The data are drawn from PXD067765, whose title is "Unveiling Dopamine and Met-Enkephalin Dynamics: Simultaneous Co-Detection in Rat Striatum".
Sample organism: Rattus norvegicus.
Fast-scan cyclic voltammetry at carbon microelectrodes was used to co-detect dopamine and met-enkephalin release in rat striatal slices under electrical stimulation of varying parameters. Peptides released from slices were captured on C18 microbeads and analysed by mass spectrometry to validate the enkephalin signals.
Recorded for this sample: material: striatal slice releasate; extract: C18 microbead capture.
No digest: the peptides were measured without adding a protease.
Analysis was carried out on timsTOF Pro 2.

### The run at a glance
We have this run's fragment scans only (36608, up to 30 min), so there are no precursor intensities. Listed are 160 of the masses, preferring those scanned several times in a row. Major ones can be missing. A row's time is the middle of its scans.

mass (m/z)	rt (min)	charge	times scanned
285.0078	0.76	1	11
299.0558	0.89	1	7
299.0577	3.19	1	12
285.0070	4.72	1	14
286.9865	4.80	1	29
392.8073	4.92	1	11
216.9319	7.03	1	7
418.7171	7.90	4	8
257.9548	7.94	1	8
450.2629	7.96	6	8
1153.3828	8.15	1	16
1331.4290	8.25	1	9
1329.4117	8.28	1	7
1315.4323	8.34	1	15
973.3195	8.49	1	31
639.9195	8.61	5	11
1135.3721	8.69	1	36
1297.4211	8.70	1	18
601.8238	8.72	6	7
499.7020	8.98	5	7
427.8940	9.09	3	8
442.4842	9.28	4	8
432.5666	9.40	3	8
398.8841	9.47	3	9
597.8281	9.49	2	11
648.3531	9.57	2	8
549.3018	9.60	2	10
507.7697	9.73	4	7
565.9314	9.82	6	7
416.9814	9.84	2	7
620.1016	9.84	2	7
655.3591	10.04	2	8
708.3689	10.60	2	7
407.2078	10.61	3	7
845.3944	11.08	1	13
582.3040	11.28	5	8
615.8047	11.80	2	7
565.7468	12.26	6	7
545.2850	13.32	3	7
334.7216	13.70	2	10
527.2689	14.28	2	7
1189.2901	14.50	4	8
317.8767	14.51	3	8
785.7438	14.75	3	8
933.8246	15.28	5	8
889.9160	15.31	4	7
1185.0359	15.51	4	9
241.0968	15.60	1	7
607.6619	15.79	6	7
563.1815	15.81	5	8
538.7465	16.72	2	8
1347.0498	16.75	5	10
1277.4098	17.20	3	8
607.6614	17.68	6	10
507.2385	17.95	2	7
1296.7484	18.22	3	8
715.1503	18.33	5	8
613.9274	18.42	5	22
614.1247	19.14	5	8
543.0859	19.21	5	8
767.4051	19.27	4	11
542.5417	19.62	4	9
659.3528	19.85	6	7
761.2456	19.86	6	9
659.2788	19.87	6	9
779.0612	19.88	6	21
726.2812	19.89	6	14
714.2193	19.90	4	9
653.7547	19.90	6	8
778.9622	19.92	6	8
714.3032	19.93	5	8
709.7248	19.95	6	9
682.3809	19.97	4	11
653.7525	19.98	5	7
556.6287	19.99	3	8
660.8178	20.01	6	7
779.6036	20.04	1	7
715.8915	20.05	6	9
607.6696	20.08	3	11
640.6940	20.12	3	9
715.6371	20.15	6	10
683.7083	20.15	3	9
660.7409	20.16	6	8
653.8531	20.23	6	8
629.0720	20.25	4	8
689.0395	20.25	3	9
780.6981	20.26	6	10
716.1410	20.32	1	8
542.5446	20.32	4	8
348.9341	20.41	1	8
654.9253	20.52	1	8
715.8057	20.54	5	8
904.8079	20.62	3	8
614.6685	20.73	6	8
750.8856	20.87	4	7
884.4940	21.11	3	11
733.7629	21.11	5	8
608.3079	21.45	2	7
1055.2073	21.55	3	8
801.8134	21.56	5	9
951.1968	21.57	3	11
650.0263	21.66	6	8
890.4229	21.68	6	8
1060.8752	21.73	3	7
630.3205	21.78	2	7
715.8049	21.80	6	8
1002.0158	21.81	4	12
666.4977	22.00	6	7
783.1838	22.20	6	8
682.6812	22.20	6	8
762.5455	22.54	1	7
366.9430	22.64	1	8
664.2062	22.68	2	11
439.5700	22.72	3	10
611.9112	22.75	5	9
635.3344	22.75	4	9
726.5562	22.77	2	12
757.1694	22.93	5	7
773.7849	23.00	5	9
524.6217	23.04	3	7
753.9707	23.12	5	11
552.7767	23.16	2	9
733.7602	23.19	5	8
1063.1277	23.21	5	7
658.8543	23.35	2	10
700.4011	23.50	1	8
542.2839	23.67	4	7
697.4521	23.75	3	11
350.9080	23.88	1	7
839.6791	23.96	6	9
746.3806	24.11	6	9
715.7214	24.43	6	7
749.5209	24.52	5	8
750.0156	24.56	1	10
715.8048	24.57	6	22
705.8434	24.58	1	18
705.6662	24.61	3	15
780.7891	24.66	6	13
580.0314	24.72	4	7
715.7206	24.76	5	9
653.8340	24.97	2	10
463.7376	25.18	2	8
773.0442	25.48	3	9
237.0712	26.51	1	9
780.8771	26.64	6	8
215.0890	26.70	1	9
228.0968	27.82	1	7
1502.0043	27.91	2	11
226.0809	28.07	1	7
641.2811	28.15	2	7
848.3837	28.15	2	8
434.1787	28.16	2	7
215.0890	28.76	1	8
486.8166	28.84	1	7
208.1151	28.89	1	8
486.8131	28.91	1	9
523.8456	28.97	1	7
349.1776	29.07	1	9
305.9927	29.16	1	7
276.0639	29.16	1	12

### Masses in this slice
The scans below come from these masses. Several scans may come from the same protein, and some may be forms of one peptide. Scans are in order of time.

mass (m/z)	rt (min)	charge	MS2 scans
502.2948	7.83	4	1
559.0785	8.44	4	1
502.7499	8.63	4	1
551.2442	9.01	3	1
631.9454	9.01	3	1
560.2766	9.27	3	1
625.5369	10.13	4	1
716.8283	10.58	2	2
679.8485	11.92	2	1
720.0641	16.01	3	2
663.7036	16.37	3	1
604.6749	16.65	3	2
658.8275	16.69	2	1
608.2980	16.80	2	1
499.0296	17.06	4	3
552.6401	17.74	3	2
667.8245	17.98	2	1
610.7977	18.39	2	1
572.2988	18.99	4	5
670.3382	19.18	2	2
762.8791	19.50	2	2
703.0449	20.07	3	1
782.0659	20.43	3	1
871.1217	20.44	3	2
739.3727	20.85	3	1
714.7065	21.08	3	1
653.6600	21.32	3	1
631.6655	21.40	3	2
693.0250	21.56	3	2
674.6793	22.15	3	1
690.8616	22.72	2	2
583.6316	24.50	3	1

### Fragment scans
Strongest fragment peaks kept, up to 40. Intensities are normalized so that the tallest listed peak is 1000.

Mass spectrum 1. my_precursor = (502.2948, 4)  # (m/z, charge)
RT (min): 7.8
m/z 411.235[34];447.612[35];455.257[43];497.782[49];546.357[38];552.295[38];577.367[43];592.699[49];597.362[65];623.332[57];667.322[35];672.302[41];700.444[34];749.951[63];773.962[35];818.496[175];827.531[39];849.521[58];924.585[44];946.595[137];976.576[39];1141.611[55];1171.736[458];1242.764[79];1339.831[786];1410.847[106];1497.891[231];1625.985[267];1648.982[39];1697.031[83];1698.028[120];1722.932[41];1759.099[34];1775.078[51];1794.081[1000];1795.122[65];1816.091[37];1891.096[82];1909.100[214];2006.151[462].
What each peak is: 546.357 y5, 818.496 y8 +GSK, 946.595 y9 +K, 1171.736 y11 +PK, 1242.764 y12 +A, 1339.831 y13 +P, 1410.847 y14 +A, 1497.891 y15 +S, 1625.985 y16 +K, 1697.031 y17 +A, 1794.081 y18 +P, 1909.100 y19 +D, 667.322 b7, 623.332 b13 2+, 577.367 y11-H2O 2+, 1891.096 y19-H2O, 497.782 prec-H2O 4+, 2006.151 prec, 455.257 int. PAKSA, 1698.028 y17 13C
Rank 1: PDPAKSAPAPKKGSKKAVTK
Reliability: 0.99

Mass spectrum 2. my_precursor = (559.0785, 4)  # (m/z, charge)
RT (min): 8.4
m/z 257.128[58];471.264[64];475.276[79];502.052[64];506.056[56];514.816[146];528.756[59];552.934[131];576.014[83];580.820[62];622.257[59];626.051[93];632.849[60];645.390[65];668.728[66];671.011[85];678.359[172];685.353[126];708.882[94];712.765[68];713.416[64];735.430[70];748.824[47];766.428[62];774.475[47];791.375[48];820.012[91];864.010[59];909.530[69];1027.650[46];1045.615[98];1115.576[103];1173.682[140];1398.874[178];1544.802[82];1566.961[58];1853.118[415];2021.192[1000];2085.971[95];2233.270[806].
Against scan 1, the neutral mass is about 227.13 Da heavier. Moved by the same mass: scan 1's y8 to 1045.615 (y10 here), y11 to 1398.874 (y13 here), y13 to 1566.961 (y15 here), y16 to 1853.118 (y18 here), y18 to 2021.192 (y20 here).
What each peak is: 475.276 y4, 645.390 y6 +AV, 1045.615 y10, 1173.682 y11 +K, 1398.874 y13 +PK, 735.430 y14 2+ +A, 1566.961 y15 +P, 1853.118 y18 +KSA, 2021.192 y20 +PA, 506.056 y20 4+, 712.765 y21 3+ +D, 1027.650 y10-H2O, 514.816 y10-NH3 2+, 2233.270 prec
Rank 1: PDPAKSAPAPKKGSKKAVTKVQ
Reliability: 0.90

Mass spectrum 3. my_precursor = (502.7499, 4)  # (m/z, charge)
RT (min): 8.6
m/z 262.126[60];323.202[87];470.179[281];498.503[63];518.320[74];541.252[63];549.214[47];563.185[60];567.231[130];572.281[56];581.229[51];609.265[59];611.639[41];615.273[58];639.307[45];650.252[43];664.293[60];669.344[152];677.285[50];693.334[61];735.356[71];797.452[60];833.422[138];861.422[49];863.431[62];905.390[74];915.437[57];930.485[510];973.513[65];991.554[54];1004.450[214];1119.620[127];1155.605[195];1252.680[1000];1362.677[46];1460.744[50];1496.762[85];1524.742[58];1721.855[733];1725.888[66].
What each peak is: 262.126 y2 +KD, 518.320 y4 +KK, 833.422 y7 +AED, 930.485 y8 +P, 1155.605 y10 +PK, 1252.680 y11 +P, 1496.762 y13 +ED, 1721.855 y15 +PQ, 861.422 y15 2+, 615.273 b12-NH3 2+, 498.503 prec-NH3 4+, 323.202 int. PPK, 470.179 int. PQED, 541.252 int. PAEDK, 567.231 int. PQEDP, 664.293 int. PQEDPP, 669.344 int. PAEDKK
Rank 1: ASQPQEDPPKPAEDKKKD
Reliability: 0.90

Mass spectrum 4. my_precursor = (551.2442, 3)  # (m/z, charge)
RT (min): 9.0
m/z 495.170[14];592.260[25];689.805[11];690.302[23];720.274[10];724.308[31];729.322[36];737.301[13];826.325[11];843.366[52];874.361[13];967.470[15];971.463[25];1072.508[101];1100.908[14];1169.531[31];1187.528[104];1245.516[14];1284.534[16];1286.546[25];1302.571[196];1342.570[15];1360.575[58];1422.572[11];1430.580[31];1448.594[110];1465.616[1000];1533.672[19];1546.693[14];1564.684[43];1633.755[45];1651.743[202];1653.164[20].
What each peak is: 592.260 y5, 729.322 y6 +H, 843.366 y7 +N, 971.463 y8 +K, 1072.508 y9 +T, 1187.528 y10 +D, 1302.571 y11 +D, 1465.616 y12 +Y, 1564.684 y13 +V, 1546.693 b13, 826.325 y7-NH3, 1169.531 y10-H2O, 1284.534 y11-H2O, 1448.594 y12-NH3, 724.308 y12-H2O 2+, 495.170 int. YDDT
Rank 1: SVYDDTKNHRESNS
Reliability: 0.99

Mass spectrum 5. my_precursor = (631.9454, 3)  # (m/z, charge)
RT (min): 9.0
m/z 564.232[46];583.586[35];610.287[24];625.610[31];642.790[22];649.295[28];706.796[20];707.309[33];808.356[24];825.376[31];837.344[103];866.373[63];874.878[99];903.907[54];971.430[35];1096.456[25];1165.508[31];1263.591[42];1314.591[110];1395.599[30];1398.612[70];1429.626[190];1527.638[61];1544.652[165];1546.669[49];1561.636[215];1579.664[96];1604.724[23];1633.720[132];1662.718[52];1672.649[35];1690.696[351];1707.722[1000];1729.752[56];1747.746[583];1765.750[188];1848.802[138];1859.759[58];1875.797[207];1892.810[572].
Relative to scan 4, this peptide measures about 242.10 Da heavier. The peaks in common include that scan's b13. Shifted by that mass: that scan's y6 to 971.430 (y8 here), y9 to 1314.591 (y11 here), y10 to 1429.626 (y12 here), y11 to 1544.652 (y13 here), y12 to 1707.722 (y14 here).
What each peak is: 971.430 y8, 1314.591 y11 +TKN, 1429.626 y12 +D, 1544.652 y13 +D, 1707.722 y14 +Y, 903.907 y15 2+ +V, 1546.669 b13, 1633.720 b14 +S, 1747.746 b15 +N, 649.295 y11-NH3 2+, 706.796 y12-NH3 2+, 1527.638 y13-NH3, 1690.696 y14-NH3, 808.356 b14-H2O 2+, 1729.752 b15-H2O, 707.309 y12-NH3 2+ 13C
Rank 1: SVYDDTKNHRESNSNQ
Reliability: 0.98

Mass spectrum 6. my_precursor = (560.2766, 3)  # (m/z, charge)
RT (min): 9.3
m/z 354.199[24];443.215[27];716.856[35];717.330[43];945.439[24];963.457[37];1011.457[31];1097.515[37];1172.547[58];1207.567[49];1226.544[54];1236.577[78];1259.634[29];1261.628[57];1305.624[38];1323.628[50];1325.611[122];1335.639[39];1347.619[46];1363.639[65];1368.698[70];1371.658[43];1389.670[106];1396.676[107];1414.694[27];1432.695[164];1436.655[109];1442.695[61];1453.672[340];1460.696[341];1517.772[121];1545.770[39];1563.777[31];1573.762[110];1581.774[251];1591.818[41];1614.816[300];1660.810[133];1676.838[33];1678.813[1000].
What each peak is: 443.215 y4, 1097.515 y9, 1226.544 y10 +E, 1325.611 y11 +V, 1453.672 y12 +Q, 1581.774 y13 +K, 354.199 b3 +PKQ, 1236.577 b10, 1323.628 b11 +S, 1460.696 b12 +H, 1573.762 b13 +L, 1261.628 y11-CH4SO, 1389.670 y12-CH4SO, 1436.655 y12-NH3, 1517.772 y13-CH4SO, 1563.777 y13-H2O, 1259.634 b11-CH4SO, 1305.624 b11-H2O, 1396.676 b12-CH4SO, 1442.695 b12-H2O, 1432.695 a12, 1545.770 a13, 1678.813 prec
Rank 1: PKQVEVRM[Oxidation]HDSHLS
Reliability: 0.99

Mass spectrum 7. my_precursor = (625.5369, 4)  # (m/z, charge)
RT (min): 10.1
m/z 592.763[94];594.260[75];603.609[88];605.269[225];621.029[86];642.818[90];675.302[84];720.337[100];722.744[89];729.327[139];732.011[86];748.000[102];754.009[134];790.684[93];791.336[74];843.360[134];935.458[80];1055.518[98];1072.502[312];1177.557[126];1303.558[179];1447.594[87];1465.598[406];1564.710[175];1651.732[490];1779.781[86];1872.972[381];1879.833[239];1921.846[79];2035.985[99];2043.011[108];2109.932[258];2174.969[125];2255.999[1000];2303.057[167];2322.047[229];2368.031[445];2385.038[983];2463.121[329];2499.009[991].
Relative to scan 4, this peptide measures about 847.41 Da heavier. The peaks in common include scan 4's y6, y7, y9, y12 and y13.
What each peak is: 729.327 y6, 843.360 y7 +N, 1072.502 y9 +TK, 594.260 y10 2+ +D, 1465.598 y12 +YD, 1564.710 y13 +V, 1651.732 y14 +S, 1779.781 y15 +Q, 2109.932 y18 +TKT, 1055.518 y18 2+, 720.337 b6, 935.458 b8 +QS, 1447.594 y12-H2O, 2322.047 y20-CH4SO, 2368.031 y20-H2O, 2174.969 b18-H2O, 621.029 prec-H2O 4+
Rank 1: IEM[Oxidation]TKTQSVYDDTKNHRESNS
Reliability: 0.90

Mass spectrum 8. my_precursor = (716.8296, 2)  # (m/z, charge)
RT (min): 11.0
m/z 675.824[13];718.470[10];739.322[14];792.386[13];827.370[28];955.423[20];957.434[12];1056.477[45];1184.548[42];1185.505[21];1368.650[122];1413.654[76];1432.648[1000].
What each peak is: 827.370 y7, 1056.477 y9 +TQ, 1184.548 y10 +K, 792.386 b7, 1185.505 b10 +YDD, 1432.648 prec
Rank 1: M[Oxidation]TKTQSVYDDTK
Reliability: 0.90

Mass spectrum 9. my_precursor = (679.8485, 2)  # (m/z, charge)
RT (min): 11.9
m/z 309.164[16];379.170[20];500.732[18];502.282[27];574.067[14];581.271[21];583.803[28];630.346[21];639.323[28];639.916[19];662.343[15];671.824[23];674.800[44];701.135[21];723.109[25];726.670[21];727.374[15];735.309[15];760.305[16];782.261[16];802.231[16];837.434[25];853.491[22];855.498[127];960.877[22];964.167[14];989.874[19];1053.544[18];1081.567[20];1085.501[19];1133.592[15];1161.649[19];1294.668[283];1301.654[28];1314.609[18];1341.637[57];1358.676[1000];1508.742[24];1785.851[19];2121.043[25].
What each peak is: 502.282 y4, 630.346 y5 +Q, 855.498 y7 +PK, 1301.654 y11, 1085.501 b10, 1358.676 prec
Rank 1: GANNM[Oxidation]PKQVEVR
Reliability: 0.90

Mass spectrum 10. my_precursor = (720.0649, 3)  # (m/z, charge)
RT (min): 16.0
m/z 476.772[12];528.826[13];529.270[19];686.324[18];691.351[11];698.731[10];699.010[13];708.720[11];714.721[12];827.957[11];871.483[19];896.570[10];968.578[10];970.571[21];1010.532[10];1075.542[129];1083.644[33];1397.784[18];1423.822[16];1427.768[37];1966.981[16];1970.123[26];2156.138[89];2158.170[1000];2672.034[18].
What each peak is: 1075.542 y10, 1970.123 y20, 871.483 b10, 970.571 b11 +V, 1083.644 b12 +I, 968.578 b20 2+, 529.270 y10-H2O 2+, 1397.784 y13-H2O, 476.772 b11-H2O 2+, 698.731 prec-CH4SO 3+, 2158.170 prec
Rank 1: STGAAKAVGKVIPELNGKLTGM[Oxidation]
Reliability: 0.60

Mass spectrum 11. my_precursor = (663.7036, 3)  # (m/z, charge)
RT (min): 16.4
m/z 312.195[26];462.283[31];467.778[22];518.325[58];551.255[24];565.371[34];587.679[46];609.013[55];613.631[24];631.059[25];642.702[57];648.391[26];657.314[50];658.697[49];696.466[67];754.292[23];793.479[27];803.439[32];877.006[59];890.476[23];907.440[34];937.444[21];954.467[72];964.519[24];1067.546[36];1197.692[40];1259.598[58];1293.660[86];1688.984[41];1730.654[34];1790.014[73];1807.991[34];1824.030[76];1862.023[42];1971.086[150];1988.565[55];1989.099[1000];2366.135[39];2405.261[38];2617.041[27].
What each peak is: 954.467 y9, 1067.546 y10 +L, 1293.660 y12 +PE, 1790.014 y17, 696.466 b7, 518.325 b10 2+ +PEL, 877.006 b17 2+, 1824.030 b18 +A, 890.476 y9-CH4SO, 937.444 y9-NH3, 565.371 b6-H2O, 1688.984 b17-CH4SO, 1989.099 prec
Rank 1: KAVGKVIPELNGKLTGM[Oxidation]AF
Reliability: 0.90

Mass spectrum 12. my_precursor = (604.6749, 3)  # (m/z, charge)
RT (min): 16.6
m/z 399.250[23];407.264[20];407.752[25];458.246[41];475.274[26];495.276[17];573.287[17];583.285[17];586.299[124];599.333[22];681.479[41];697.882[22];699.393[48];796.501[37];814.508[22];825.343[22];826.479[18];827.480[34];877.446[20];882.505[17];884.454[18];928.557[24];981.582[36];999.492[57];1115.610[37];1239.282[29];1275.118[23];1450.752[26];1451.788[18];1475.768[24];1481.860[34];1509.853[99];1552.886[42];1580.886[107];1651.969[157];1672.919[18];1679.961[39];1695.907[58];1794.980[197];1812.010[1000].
What each peak is: 407.264 y7 2+, 928.557 y8 +D, 458.246 b4, 586.299 b5 +Q, 699.393 b6 +L, 884.454 b8 +NA, 999.492 b9 +D, 1509.853 b13, 1580.886 b14 +A, 1679.961 b15 +V, 796.501 y7-NH3, 981.582 y9-H2O, 697.882 y13-NH3 2+, 1481.860 a13, 1552.886 a14, 1651.969 a15, 1812.010 prec
Rank 1: RFPGQLNADLRKLAVN
Reliability: 0.99

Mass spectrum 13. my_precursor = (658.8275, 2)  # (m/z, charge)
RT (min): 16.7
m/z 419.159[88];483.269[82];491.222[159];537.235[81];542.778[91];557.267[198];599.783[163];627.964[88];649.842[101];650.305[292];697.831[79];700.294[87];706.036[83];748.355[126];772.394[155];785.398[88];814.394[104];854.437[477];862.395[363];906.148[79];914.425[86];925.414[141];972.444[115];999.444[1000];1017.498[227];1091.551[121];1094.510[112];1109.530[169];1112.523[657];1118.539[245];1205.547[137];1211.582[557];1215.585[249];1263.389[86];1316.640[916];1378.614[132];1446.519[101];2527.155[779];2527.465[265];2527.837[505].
What each peak is: 854.437 y8, 1017.498 y9 +Y, 1118.539 y10 +T, 1215.585 y11 +P, 748.355 b7, 862.395 b8 +N, 999.444 b9 +H, 1112.523 b10 +L, 1211.582 b11 +V, 599.783 y11-NH3 2+, 491.222 b9-H2O 2+, 1094.510 b10-H2O, 650.305 prec-NH3 2+, 1316.640 prec
Rank 1: TPTYGDLNHLVS
Reliability: 0.99

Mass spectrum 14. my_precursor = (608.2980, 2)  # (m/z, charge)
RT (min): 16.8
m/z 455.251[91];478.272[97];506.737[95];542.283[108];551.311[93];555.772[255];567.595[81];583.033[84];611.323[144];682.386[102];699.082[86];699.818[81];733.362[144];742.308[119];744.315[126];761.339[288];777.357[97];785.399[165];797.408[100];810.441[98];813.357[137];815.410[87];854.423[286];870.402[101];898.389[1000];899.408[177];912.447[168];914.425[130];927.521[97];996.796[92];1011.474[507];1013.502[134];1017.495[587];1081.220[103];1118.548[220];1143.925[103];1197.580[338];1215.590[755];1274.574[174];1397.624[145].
Against scan 13, the neutral mass is about 101.06 Da lighter. The peaks in common include that scan's y8, y9 and y10. Shifted by that mass: scan 13's b8 to 761.339 (b7 here), b9 to 898.389 (b8 here), b10 to 1011.474 (b9 here).
What each peak is: 455.251 y4, 682.386 y6 +LN, 797.408 y7 +D, 854.423 y8 +G, 1017.495 y9 +Y, 1118.548 y10 +T, 761.339 b7, 898.389 b8 +H, 1011.474 b9 +L, 555.772 b10 2+ +V, 744.315 b7-NH3, 870.402 a8, 1215.590 prec, 478.272 int. LNHL
Rank 1: PTYGDLNHLVS
Reliability: 0.99

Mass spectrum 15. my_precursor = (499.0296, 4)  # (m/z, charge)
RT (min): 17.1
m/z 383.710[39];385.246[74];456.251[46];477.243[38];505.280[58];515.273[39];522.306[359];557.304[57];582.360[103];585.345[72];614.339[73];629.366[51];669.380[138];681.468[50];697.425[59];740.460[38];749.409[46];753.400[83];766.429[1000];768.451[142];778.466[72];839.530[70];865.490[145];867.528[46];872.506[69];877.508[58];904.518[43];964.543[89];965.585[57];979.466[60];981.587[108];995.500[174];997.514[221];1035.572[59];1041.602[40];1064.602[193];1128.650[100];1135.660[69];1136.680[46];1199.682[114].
What each peak is: 522.306 y4, 669.380 y5 +F, 766.429 y6 +P, 383.710 y6 2+, 865.490 y7 +V, 456.251 b4, 697.425 b6 +KL, 768.451 b7 +A, 867.528 b8 +V, 981.587 b9 +N, 614.339 b11 2+ +M[Oxidation]V, 505.280 y4-NH3, 749.409 y6-NH3, 995.500 y8-NH3, 964.543 b9-NH3, 1064.602 b10-CH4SO, 740.460 a7, 839.530 a8
Rank 1: ADLRKLAVNM[Oxidation]VPFPRLH
Reliability: 0.99

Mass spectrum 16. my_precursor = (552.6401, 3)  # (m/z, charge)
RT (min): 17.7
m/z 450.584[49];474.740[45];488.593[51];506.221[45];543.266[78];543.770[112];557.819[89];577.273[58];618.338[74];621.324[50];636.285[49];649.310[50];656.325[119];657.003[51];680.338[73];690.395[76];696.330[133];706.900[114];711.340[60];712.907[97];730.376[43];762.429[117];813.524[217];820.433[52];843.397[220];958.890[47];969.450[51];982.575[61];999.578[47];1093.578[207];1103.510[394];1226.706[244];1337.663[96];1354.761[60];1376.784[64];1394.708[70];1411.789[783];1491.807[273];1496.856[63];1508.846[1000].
What each peak is: 813.524 y7, 999.578 y9 +AD, 1226.706 y11 +LN, 1354.761 y12 +Q, 1411.789 y13 +G, 1508.846 y14 +P, 843.397 b8, 712.907 b13 2+, 762.429 b14 2+ +V, 982.575 y9-NH3, 1491.807 y14-NH3, 711.340 b7-NH3
Rank 1: FPGQLNADLRKLAVN
Reliability: 0.99

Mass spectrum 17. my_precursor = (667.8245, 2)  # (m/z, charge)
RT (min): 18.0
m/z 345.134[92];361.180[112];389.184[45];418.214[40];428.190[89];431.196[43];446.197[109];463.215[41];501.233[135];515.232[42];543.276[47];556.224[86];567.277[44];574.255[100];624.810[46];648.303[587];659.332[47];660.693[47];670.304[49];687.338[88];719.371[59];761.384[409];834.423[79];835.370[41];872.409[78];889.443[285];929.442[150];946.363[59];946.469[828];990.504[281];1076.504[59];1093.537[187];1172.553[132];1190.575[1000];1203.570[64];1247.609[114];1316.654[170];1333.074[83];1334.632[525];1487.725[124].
What each peak is: 345.134 y3 +PDN, 501.233 y4 +R, 648.303 y5 +F, 761.384 y6 +I, 889.443 y7 +Q, 946.469 y8 +G, 1093.537 y9 +F, 1190.575 y10 +P, 1247.609 y11 +G, 389.184 b4, 446.197 b5 +G, 574.255 b6 +Q, 687.338 b7 +I, 834.423 b8 +F, 990.504 b9 +R, 872.409 y7-NH3, 929.442 y8-NH3, 1076.504 y9-NH3, 1172.553 y10-H2O, 428.190 b5-H2O, 670.304 b7-NH3, 361.180 a4, 1334.632 prec
Rank 1: SGPFGQIFRPDN
Reliability: 0.50
Other possibilities: SGPFGQLFRPDN (0.50)

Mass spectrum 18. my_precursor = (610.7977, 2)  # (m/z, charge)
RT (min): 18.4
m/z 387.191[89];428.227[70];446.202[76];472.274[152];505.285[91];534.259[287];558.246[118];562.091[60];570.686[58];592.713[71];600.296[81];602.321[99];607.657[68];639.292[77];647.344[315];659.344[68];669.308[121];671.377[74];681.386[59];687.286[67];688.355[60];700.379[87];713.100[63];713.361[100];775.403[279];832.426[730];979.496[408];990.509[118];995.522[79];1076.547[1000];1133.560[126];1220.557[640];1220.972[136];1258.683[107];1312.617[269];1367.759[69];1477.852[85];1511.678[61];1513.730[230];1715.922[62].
What each peak is: 387.191 y3 +RPD, 534.259 y4 +F, 647.344 y5 +I, 775.403 y6 +Q, 832.426 y7 +G, 979.496 y8 +F, 1076.547 y9 +P, 1133.560 y10 +G, 446.202 b5, 990.509 b9
Rank 1: SGPFGQIFRPD
Reliability: 0.50
Other possibilities: SGPFGQLFRPD (0.50)

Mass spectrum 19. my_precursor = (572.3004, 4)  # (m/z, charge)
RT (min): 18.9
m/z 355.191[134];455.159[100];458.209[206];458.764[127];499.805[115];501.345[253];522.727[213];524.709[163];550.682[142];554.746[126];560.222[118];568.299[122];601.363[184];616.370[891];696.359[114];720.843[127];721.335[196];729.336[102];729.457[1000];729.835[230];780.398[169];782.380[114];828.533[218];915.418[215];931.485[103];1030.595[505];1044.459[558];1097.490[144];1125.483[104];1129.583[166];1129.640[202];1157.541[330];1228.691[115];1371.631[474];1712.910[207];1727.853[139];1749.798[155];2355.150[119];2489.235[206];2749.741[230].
What each peak is: 501.345 y4, 616.370 y5 +D, 729.457 y6 +L, 828.533 y7 +V, 1129.640 y10 +VDS, 696.359 y19 3+, 915.418 b9, 458.209 b9 2+, 1044.459 b10 +E, 522.727 b10 2+, 1157.541 b11 +L, 1371.631 b13 +VD, 729.835 b14 2+ +S, 1712.910 y16-NH3, 720.843 b14-H2O 2+, 721.335 b14-NH3 2+
Rank 1: AKGHYTEGAELVDSVLDVVRK
Reliability: 0.99

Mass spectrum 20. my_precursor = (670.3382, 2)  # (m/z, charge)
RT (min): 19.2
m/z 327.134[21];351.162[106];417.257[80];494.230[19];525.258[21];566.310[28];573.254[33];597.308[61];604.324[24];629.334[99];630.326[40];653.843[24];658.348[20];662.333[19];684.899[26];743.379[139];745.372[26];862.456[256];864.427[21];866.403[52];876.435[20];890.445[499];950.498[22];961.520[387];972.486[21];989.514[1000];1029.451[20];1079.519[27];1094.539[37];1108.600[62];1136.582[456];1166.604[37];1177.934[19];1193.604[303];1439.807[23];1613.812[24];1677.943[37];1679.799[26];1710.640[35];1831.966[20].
What each peak is: 351.162 y3 +FGQ, 1079.519 y9, 417.257 b3 +IFR, 629.334 b5 +PD, 743.379 b6 +N, 890.445 b7 +F, 989.514 b8 +V, 1136.582 b9 +F, 1193.604 b10 +G, 972.486 b8-NH3, 862.456 a7, 961.520 a8, 1108.600 a9, 573.254 int. PDNFV
Rank 1: IFRPDNFVFGQ
Reliability: 0.99

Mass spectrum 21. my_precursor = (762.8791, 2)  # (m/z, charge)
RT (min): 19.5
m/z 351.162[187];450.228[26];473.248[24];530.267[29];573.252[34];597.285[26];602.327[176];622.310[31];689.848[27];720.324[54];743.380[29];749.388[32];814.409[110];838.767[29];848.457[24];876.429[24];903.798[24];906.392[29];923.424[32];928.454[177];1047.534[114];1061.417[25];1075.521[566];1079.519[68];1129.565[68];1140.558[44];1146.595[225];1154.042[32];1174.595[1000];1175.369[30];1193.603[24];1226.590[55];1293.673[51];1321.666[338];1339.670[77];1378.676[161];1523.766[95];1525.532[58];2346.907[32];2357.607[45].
Compared with scan 20, the neutral mass is about 185.08 Da heavier. Shared peaks include that scan's y3 and y9. Shifted by that mass: scan 20's b3 to 602.327 (b5 here), b5 to 814.409 (b7 here), b6 to 928.454 (b8 here), b7 to 1075.521 (b9 here), b8 to 1174.595 (b10 here).
What each peak is: 351.162 y3 +FGQ, 450.228 y4 +V, 597.285 y5 +F, 923.424 y8 +PDN, 1079.519 y9 +R, 1226.590 y10 +F, 1339.670 y11 +I, 602.327 b5, 814.409 b7 +PD, 928.454 b8 +N, 1075.521 b9 +F, 1174.595 b10 +V, 1321.666 b11 +F, 1378.676 b12 +G, 689.848 b12 2+, 906.392 y8-NH3, 1047.534 a9, 1146.595 a10, 1293.673 a11, 720.324 int. PDNFVF
Rank 1: GQIFRPDNFVFGQ
Reliability: 0.99

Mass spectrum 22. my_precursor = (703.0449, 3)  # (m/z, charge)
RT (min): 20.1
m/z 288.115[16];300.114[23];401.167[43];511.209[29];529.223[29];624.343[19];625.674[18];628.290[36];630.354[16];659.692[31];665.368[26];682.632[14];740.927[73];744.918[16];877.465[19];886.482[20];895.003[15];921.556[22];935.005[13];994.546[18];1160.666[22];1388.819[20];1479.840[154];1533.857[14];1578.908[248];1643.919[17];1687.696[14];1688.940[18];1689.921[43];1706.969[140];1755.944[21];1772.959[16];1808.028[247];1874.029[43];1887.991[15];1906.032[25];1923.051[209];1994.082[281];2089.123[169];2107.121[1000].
What each peak is: 921.556 y8, 1479.840 y13, 1578.908 y14 +V, 1706.969 y15 +Q, 1808.028 y16 +T, 1923.051 y17 +D, 1994.082 y18 +A, 665.368 y18 3+, 300.114 b3 +[Acetyl]-AAD, 401.167 b4 +T, 529.223 b5 +Q, 628.290 b6 +V, 994.546 b18 2+, 1688.940 y15-H2O, 1689.921 y15-NH3, 1906.032 y17-NH3, 511.209 b5-H2O, 935.005 b17-H2O 2+, 2107.121 prec, 288.115 int. ADT
Rank 1: [Acetyl]-AADTQVSETLKRFAVKVTT
Reliability: 0.90

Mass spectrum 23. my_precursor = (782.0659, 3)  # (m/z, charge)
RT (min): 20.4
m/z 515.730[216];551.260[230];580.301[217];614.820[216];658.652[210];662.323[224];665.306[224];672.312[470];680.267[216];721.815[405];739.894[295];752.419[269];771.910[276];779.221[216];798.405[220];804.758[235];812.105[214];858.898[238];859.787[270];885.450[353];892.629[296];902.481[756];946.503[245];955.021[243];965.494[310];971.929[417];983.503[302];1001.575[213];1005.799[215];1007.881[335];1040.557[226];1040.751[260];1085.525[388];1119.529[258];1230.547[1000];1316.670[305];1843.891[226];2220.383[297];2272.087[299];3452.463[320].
What each peak is: 902.481 y8, 1001.575 y9 +V, 580.301 b5, 515.730 b9 2+, 551.260 b10 2+ +A, 1230.547 b11 +E, 672.312 b12 2+ +L, 1085.525 b20 2+, 885.450 y8-NH3, 983.503 y9-H2O
Rank 1: WAKGHYTEGAELVDSVLDVVR
Reliability: 0.90

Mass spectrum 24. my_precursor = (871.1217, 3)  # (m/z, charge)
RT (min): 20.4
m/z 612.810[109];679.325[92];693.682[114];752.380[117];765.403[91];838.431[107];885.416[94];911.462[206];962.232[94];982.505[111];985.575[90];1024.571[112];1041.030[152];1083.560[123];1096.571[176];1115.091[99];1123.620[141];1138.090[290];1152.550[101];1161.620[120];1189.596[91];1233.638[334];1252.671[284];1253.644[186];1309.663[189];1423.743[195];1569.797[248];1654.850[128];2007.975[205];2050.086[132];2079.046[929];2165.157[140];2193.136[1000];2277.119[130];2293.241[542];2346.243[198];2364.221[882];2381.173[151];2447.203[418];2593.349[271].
What each peak is: 1189.596 y11, 911.462 b8, 1024.571 b9 +I, 1123.620 b10 +V, 1252.671 b11 +E, 1309.663 b12 +G, 1569.797 b14 +LM[Oxidation], 2007.975 b18, 2079.046 b19 +A, 1096.571 b20 2+ +I, 2293.241 b21 +T, 2364.221 b22 +A, 1233.638 y23-NH3 2+, 1138.090 b21-H2O 2+, 2346.243 b22-H2O, 2447.203 b23-H2O
Rank 1: KVIHDNFGIVEGLM[Oxidation]TTVHAITATQ
Reliability: 0.99

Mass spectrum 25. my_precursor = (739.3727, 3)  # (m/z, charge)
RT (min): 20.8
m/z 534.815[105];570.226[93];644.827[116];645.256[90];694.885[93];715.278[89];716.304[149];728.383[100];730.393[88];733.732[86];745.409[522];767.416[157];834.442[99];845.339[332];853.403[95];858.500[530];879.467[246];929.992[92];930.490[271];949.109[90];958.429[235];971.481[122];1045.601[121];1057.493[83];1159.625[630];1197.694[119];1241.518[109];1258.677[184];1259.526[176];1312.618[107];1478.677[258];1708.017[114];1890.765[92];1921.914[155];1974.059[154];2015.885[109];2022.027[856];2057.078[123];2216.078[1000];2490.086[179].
What each peak is: 745.409 y6, 858.500 y7 +L, 1159.625 y10 +DSV, 1258.677 y11 +V, 879.467 y16 2+, 929.992 y17 2+ +T, 2022.027 y18 +Y, 645.256 b6, 716.304 b7 +A, 845.339 b8 +E, 958.429 b9 +L, 1057.493 b10 +V, 1259.526 b12 +DS, 728.383 y6-NH3, 570.226 b5-H2O, 1241.518 b12-H2O
Rank 1: GHYTEGAELVDSVLDVVRKE
Reliability: 0.99

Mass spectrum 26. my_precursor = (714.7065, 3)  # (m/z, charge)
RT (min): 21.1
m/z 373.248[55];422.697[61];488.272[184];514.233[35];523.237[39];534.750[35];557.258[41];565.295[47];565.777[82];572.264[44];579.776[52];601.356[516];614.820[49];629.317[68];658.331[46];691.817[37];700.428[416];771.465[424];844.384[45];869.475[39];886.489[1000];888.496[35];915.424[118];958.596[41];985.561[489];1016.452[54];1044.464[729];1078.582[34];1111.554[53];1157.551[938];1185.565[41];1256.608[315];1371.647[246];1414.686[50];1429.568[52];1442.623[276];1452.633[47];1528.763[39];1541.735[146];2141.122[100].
What each peak is: 373.248 y3 +VVR, 488.272 y4 +D, 601.356 y5 +L, 700.428 y6 +V, 771.465 y7 +A, 886.489 y8 +D, 985.561 y9 +V, 629.317 y17 3+, 658.331 b6, 844.384 b8 +EG, 422.697 b8 2+, 915.424 b9 +A, 1044.464 b10 +E, 1157.551 b11 +L, 1256.608 b12 +V, 1371.647 b13 +D, 1541.735 b15 +AV, 869.475 y8-NH3, 514.233 b10-NH3 2+
Rank 1: AKGHYTEGAELVDAVLDVVR
Reliability: 0.99

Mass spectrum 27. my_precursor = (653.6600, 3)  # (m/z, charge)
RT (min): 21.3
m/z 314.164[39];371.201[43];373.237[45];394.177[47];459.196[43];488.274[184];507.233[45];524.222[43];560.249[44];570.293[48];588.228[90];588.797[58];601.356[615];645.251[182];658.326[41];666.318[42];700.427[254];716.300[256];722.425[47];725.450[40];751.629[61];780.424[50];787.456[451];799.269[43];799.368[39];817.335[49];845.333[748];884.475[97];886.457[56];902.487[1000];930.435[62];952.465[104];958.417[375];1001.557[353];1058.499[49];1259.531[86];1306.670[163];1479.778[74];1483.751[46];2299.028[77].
Relative to scan 25, this peptide measures about 257.14 Da lighter. Shared peaks include scan 25's b6, b7, b8, b9 and b12. Shifted by that mass: that scan's y6 to 488.274 (y4 here), y7 to 601.356 (y5 here), y10 to 902.487 (y8 here), y11 to 1001.557 (y9 here).
What each peak is: 373.237 y3 +VVR, 488.274 y4 +D, 601.356 y5 +L, 700.427 y6 +V, 787.456 y7 +S, 902.487 y8 +D, 1001.557 y9 +V, 459.196 b4, 588.228 b5 +E, 645.251 b6 +G, 716.300 b7 +A, 845.333 b8 +E, 958.417 b9 +L, 1259.531 b12 +VDS, 884.475 y8-H2O, 1483.751 y14-NH3, 817.335 a8, 314.164 int. AEL
Rank 1: GHYTEGAELVDSVLDVVR
Reliability: 0.99

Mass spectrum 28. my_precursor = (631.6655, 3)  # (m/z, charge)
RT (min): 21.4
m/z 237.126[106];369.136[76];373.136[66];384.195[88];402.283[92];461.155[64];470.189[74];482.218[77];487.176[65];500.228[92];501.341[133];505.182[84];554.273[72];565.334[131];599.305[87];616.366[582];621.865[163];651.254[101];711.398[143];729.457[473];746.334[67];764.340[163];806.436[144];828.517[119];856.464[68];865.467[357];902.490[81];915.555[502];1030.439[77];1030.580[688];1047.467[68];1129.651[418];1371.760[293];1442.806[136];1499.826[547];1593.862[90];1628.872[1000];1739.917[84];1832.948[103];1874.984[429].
Compared with scan 19, this peptide measures about 393.20 Da lighter. Recurring here: that scan's y4, y5, y6, y7 and y10. Moved by the same mass: that scan's b10 to 651.254 (b6 here), b11 to 764.340 (b7 here).
What each peak is: 402.283 y3 +VRK, 501.341 y4 +V, 616.366 y5 +D, 729.457 y6 +L, 828.517 y7 +V, 915.555 y8 +S, 1030.580 y9 +D, 1129.651 y10 +V, 565.334 y10 2+, 621.865 y11 2+ +L, 1371.760 y12 +E, 1442.806 y13 +A, 1499.826 y14 +G, 1628.872 y15 +E, 865.467 y16 2+ +T, 651.254 b6, 764.340 b7 +L, 806.436 y15-NH3 2+, 856.464 y16-H2O 2+, 746.334 b7-H2O, 1047.467 b10-H2O, 237.126 a2
Rank 1: YTEGAELVDSVLDVVRK
Reliability: 0.99

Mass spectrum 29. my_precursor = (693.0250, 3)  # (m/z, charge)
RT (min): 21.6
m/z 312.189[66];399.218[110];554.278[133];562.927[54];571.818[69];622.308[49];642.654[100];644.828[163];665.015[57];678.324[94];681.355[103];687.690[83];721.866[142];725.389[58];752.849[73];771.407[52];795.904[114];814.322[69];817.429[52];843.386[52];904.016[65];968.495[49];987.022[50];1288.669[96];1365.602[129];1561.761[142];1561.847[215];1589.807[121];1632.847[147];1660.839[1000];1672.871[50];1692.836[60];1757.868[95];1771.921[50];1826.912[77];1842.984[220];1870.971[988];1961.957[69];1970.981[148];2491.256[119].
What each peak is: 1288.669 b10, 644.828 b10 2+, 721.866 b12 2+ +PG, 1589.807 b13 +F, 1660.839 b14 +A, 1757.868 b15 +P, 1870.971 b16 +L, 399.218 y4-H2O, 771.407 y8-H2O, 1632.847 a14, 1842.984 a16, 312.189 int. PLT
Rank 1: VPFPRLHFFM[Oxidation]PGFAPLTS
Reliability: 0.90

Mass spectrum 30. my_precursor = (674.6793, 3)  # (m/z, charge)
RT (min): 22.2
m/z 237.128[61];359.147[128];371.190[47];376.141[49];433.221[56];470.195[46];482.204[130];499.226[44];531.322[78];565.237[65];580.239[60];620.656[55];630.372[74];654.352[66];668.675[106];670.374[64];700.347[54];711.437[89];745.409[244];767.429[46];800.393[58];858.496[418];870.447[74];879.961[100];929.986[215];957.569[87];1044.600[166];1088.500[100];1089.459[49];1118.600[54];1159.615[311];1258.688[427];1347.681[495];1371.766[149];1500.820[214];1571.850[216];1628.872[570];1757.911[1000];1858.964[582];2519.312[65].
Against scan 28, the neutral mass is about 129.04 Da heavier. Moved by the same mass: scan 28's y3 to 531.322 (y4 here), y5 to 745.409 (y6 here), y6 to 858.496 (y7 here), y7 to 957.569 (y8 here), y8 to 1044.600 (y9 here).
What each peak is: 531.322 y4, 745.409 y6 +DV, 858.496 y7 +L, 957.569 y8 +V, 1044.600 y9 +S, 1159.615 y10 +D, 1258.688 y11 +V, 1371.766 y12 +L, 1500.820 y13 +E, 1571.850 y14 +A, 1628.872 y15 +G, 1757.911 y16 +E, 1858.964 y17 +T, 929.986 y17 2+, 870.447 y16-H2O 2+, 376.141 b3-H2O, 668.675 prec-H2O 3+, 359.147 int. TEGA, 371.190 int. GAEL
Rank 1: YTEGAELVDSVLDVVRKE
Reliability: 0.99

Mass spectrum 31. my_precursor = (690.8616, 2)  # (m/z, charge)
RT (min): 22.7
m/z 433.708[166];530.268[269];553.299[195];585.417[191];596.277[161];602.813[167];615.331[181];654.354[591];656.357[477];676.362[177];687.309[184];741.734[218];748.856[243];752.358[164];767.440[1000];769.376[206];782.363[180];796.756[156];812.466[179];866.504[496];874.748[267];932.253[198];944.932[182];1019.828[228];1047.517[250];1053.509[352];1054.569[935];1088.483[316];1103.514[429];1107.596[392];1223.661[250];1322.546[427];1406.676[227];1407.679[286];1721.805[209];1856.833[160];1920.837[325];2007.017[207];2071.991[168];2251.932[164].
What each peak is: no ion series assigned
Rank 1: no peptide assigned

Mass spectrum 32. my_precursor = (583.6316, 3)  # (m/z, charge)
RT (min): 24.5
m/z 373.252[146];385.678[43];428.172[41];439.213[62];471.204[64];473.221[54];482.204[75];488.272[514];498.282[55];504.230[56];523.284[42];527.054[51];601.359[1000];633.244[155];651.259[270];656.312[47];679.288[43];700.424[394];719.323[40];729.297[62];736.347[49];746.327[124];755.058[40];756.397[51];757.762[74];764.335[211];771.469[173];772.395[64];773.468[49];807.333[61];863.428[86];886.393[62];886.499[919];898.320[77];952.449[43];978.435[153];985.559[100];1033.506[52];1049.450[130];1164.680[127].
Compared with scan 26, the neutral mass is about 393.22 Da lighter. Recurring here: that scan's y3, y4, y5, y6, y7, y8 and y9. Moved by the same mass: scan 26's b11 to 764.335 (b7 here), b13 to 978.435 (b9 here).
What each peak is: 373.252 y3 +VVR, 488.272 y4 +D, 601.359 y5 +L, 700.424 y6 +V, 771.469 y7 +A, 886.499 y8 +D, 985.559 y9 +V, 651.259 b6, 764.335 b7 +L, 863.428 b8 +V, 978.435 b9 +D, 1049.450 b10 +A, 633.244 b6-H2O, 746.327 b7-H2O, 736.347 a7
Rank 1: YTEGAELVDAVLDVVR
Reliability: 0.99

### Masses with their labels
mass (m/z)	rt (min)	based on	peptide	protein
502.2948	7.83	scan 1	PDPAKSAPAPKKGSKKAVTK	RCG52010, isoform CRA_a (A6K365)
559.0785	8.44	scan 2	PDPAKSAPAPKKGSKKAVTKVQ	RCG52010, isoform CRA_a (A6K365)
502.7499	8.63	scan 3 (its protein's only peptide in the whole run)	ASQPQEDPPKPAEDKKKD	Clptm1 (rests on one peptide)
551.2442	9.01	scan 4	SVYDDTKNHRESNS	Slc1a2
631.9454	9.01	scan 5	SVYDDTKNHRESNSNQ	Slc1a2
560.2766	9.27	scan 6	PKQVEVRM[Oxidation]HDSHLS	Slc1a2
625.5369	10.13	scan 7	IEM[Oxidation]TKTQSVYDDTKNHRESNS	Slc1a2
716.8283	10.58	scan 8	M[Oxidation]TKTQSVYDDTK	Slc1a2
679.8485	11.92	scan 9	GANNM[Oxidation]PKQVEVR	Slc1a2
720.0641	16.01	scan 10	STGAAKAVGKVIPELNGKLTGM[Oxidation] (uncertain)	Gapdh (or a close relative), if the peptide is right
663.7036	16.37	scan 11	KAVGKVIPELNGKLTGM[Oxidation]AF	Gapdh (or a close relative)
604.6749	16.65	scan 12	RFPGQLNADLRKLAVN	Tubb5 (or a close relative)
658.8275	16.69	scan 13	TPTYGDLNHLVS	Tubb5 (or a close relative)
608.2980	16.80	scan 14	PTYGDLNHLVS	Tubb5 (or a close relative)
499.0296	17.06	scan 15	ADLRKLAVNM[Oxidation]VPFPRLH	Tubb5 (or a close relative)
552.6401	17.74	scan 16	FPGQLNADLRKLAVN	Tubb5 (or a close relative)
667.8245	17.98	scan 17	SGPFGQIFRPDN (I or L uncertain)	Tubb5 (or a close relative)
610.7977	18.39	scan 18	SGPFGQIFRPD (I or L uncertain)	Tubb5 (or a close relative)
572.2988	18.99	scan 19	AKGHYTEGAELVDSVLDVVRK	Tubb5 (or a close relative)
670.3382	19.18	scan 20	IFRPDNFVFGQ	Tubb5 (or a close relative)
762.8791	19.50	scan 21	GQIFRPDNFVFGQ	Tubb5 (or a close relative)
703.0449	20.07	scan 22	[Acetyl]-AADTQVSETLKRFAVKVTT	Gcn1
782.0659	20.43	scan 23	WAKGHYTEGAELVDSVLDVVR	Tubb5 (or a close relative)
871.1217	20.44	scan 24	KVIHDNFGIVEGLM[Oxidation]TTVHAITATQ	Gapdh
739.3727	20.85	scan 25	GHYTEGAELVDSVLDVVRKE	Tubb5 (or a close relative)
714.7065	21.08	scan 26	AKGHYTEGAELVDAVLDVVR	a variant or close relative of Tubb5
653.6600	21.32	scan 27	GHYTEGAELVDSVLDVVR	Tubb5 (or a close relative)
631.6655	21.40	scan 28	YTEGAELVDSVLDVVRK	Tubb5 (or a close relative)
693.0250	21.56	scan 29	VPFPRLHFFM[Oxidation]PGFAPLTS	Tubb5 (or a close relative)
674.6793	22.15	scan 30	YTEGAELVDSVLDVVRKE	Tubb5 (or a close relative)
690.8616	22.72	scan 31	unknown	-
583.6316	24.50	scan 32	YTEGAELVDAVLDVVR	a variant or close relative of Tubb5

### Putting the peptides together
- Scans 1 and 2: 2 peptides of RCG52010, isoform CRA_a (rCG_52010, A6K365). These scans cover residues 2-23 of its 131 residues.
- Scans 4, 5, 6, 7, 8 and 9: 6 peptides of Excitatory amino acid transporter 2 (Slc1a2, P31596). These scans cover residues 6-24 and 513-535 of its 573 residues.
- Scans 11 and 24: 2 peptides of Glyceraldehyde-3-phosphate dehydrogenase (Gapdh, P04797). These scans cover residues 160-183 and 213-231 of its 333 residues. 1 of the peptides could also come from a close relative. Scan 10 may belong here too.
- Scans 12, 13, 14, 15, 16, 17, 18, 19, 20, 21, 23, 25, 26, 27, 28, 29, 30 and 32: 18 peptides of Tubulin beta-5 chain (Tubb5, P69897) or of its close relatives.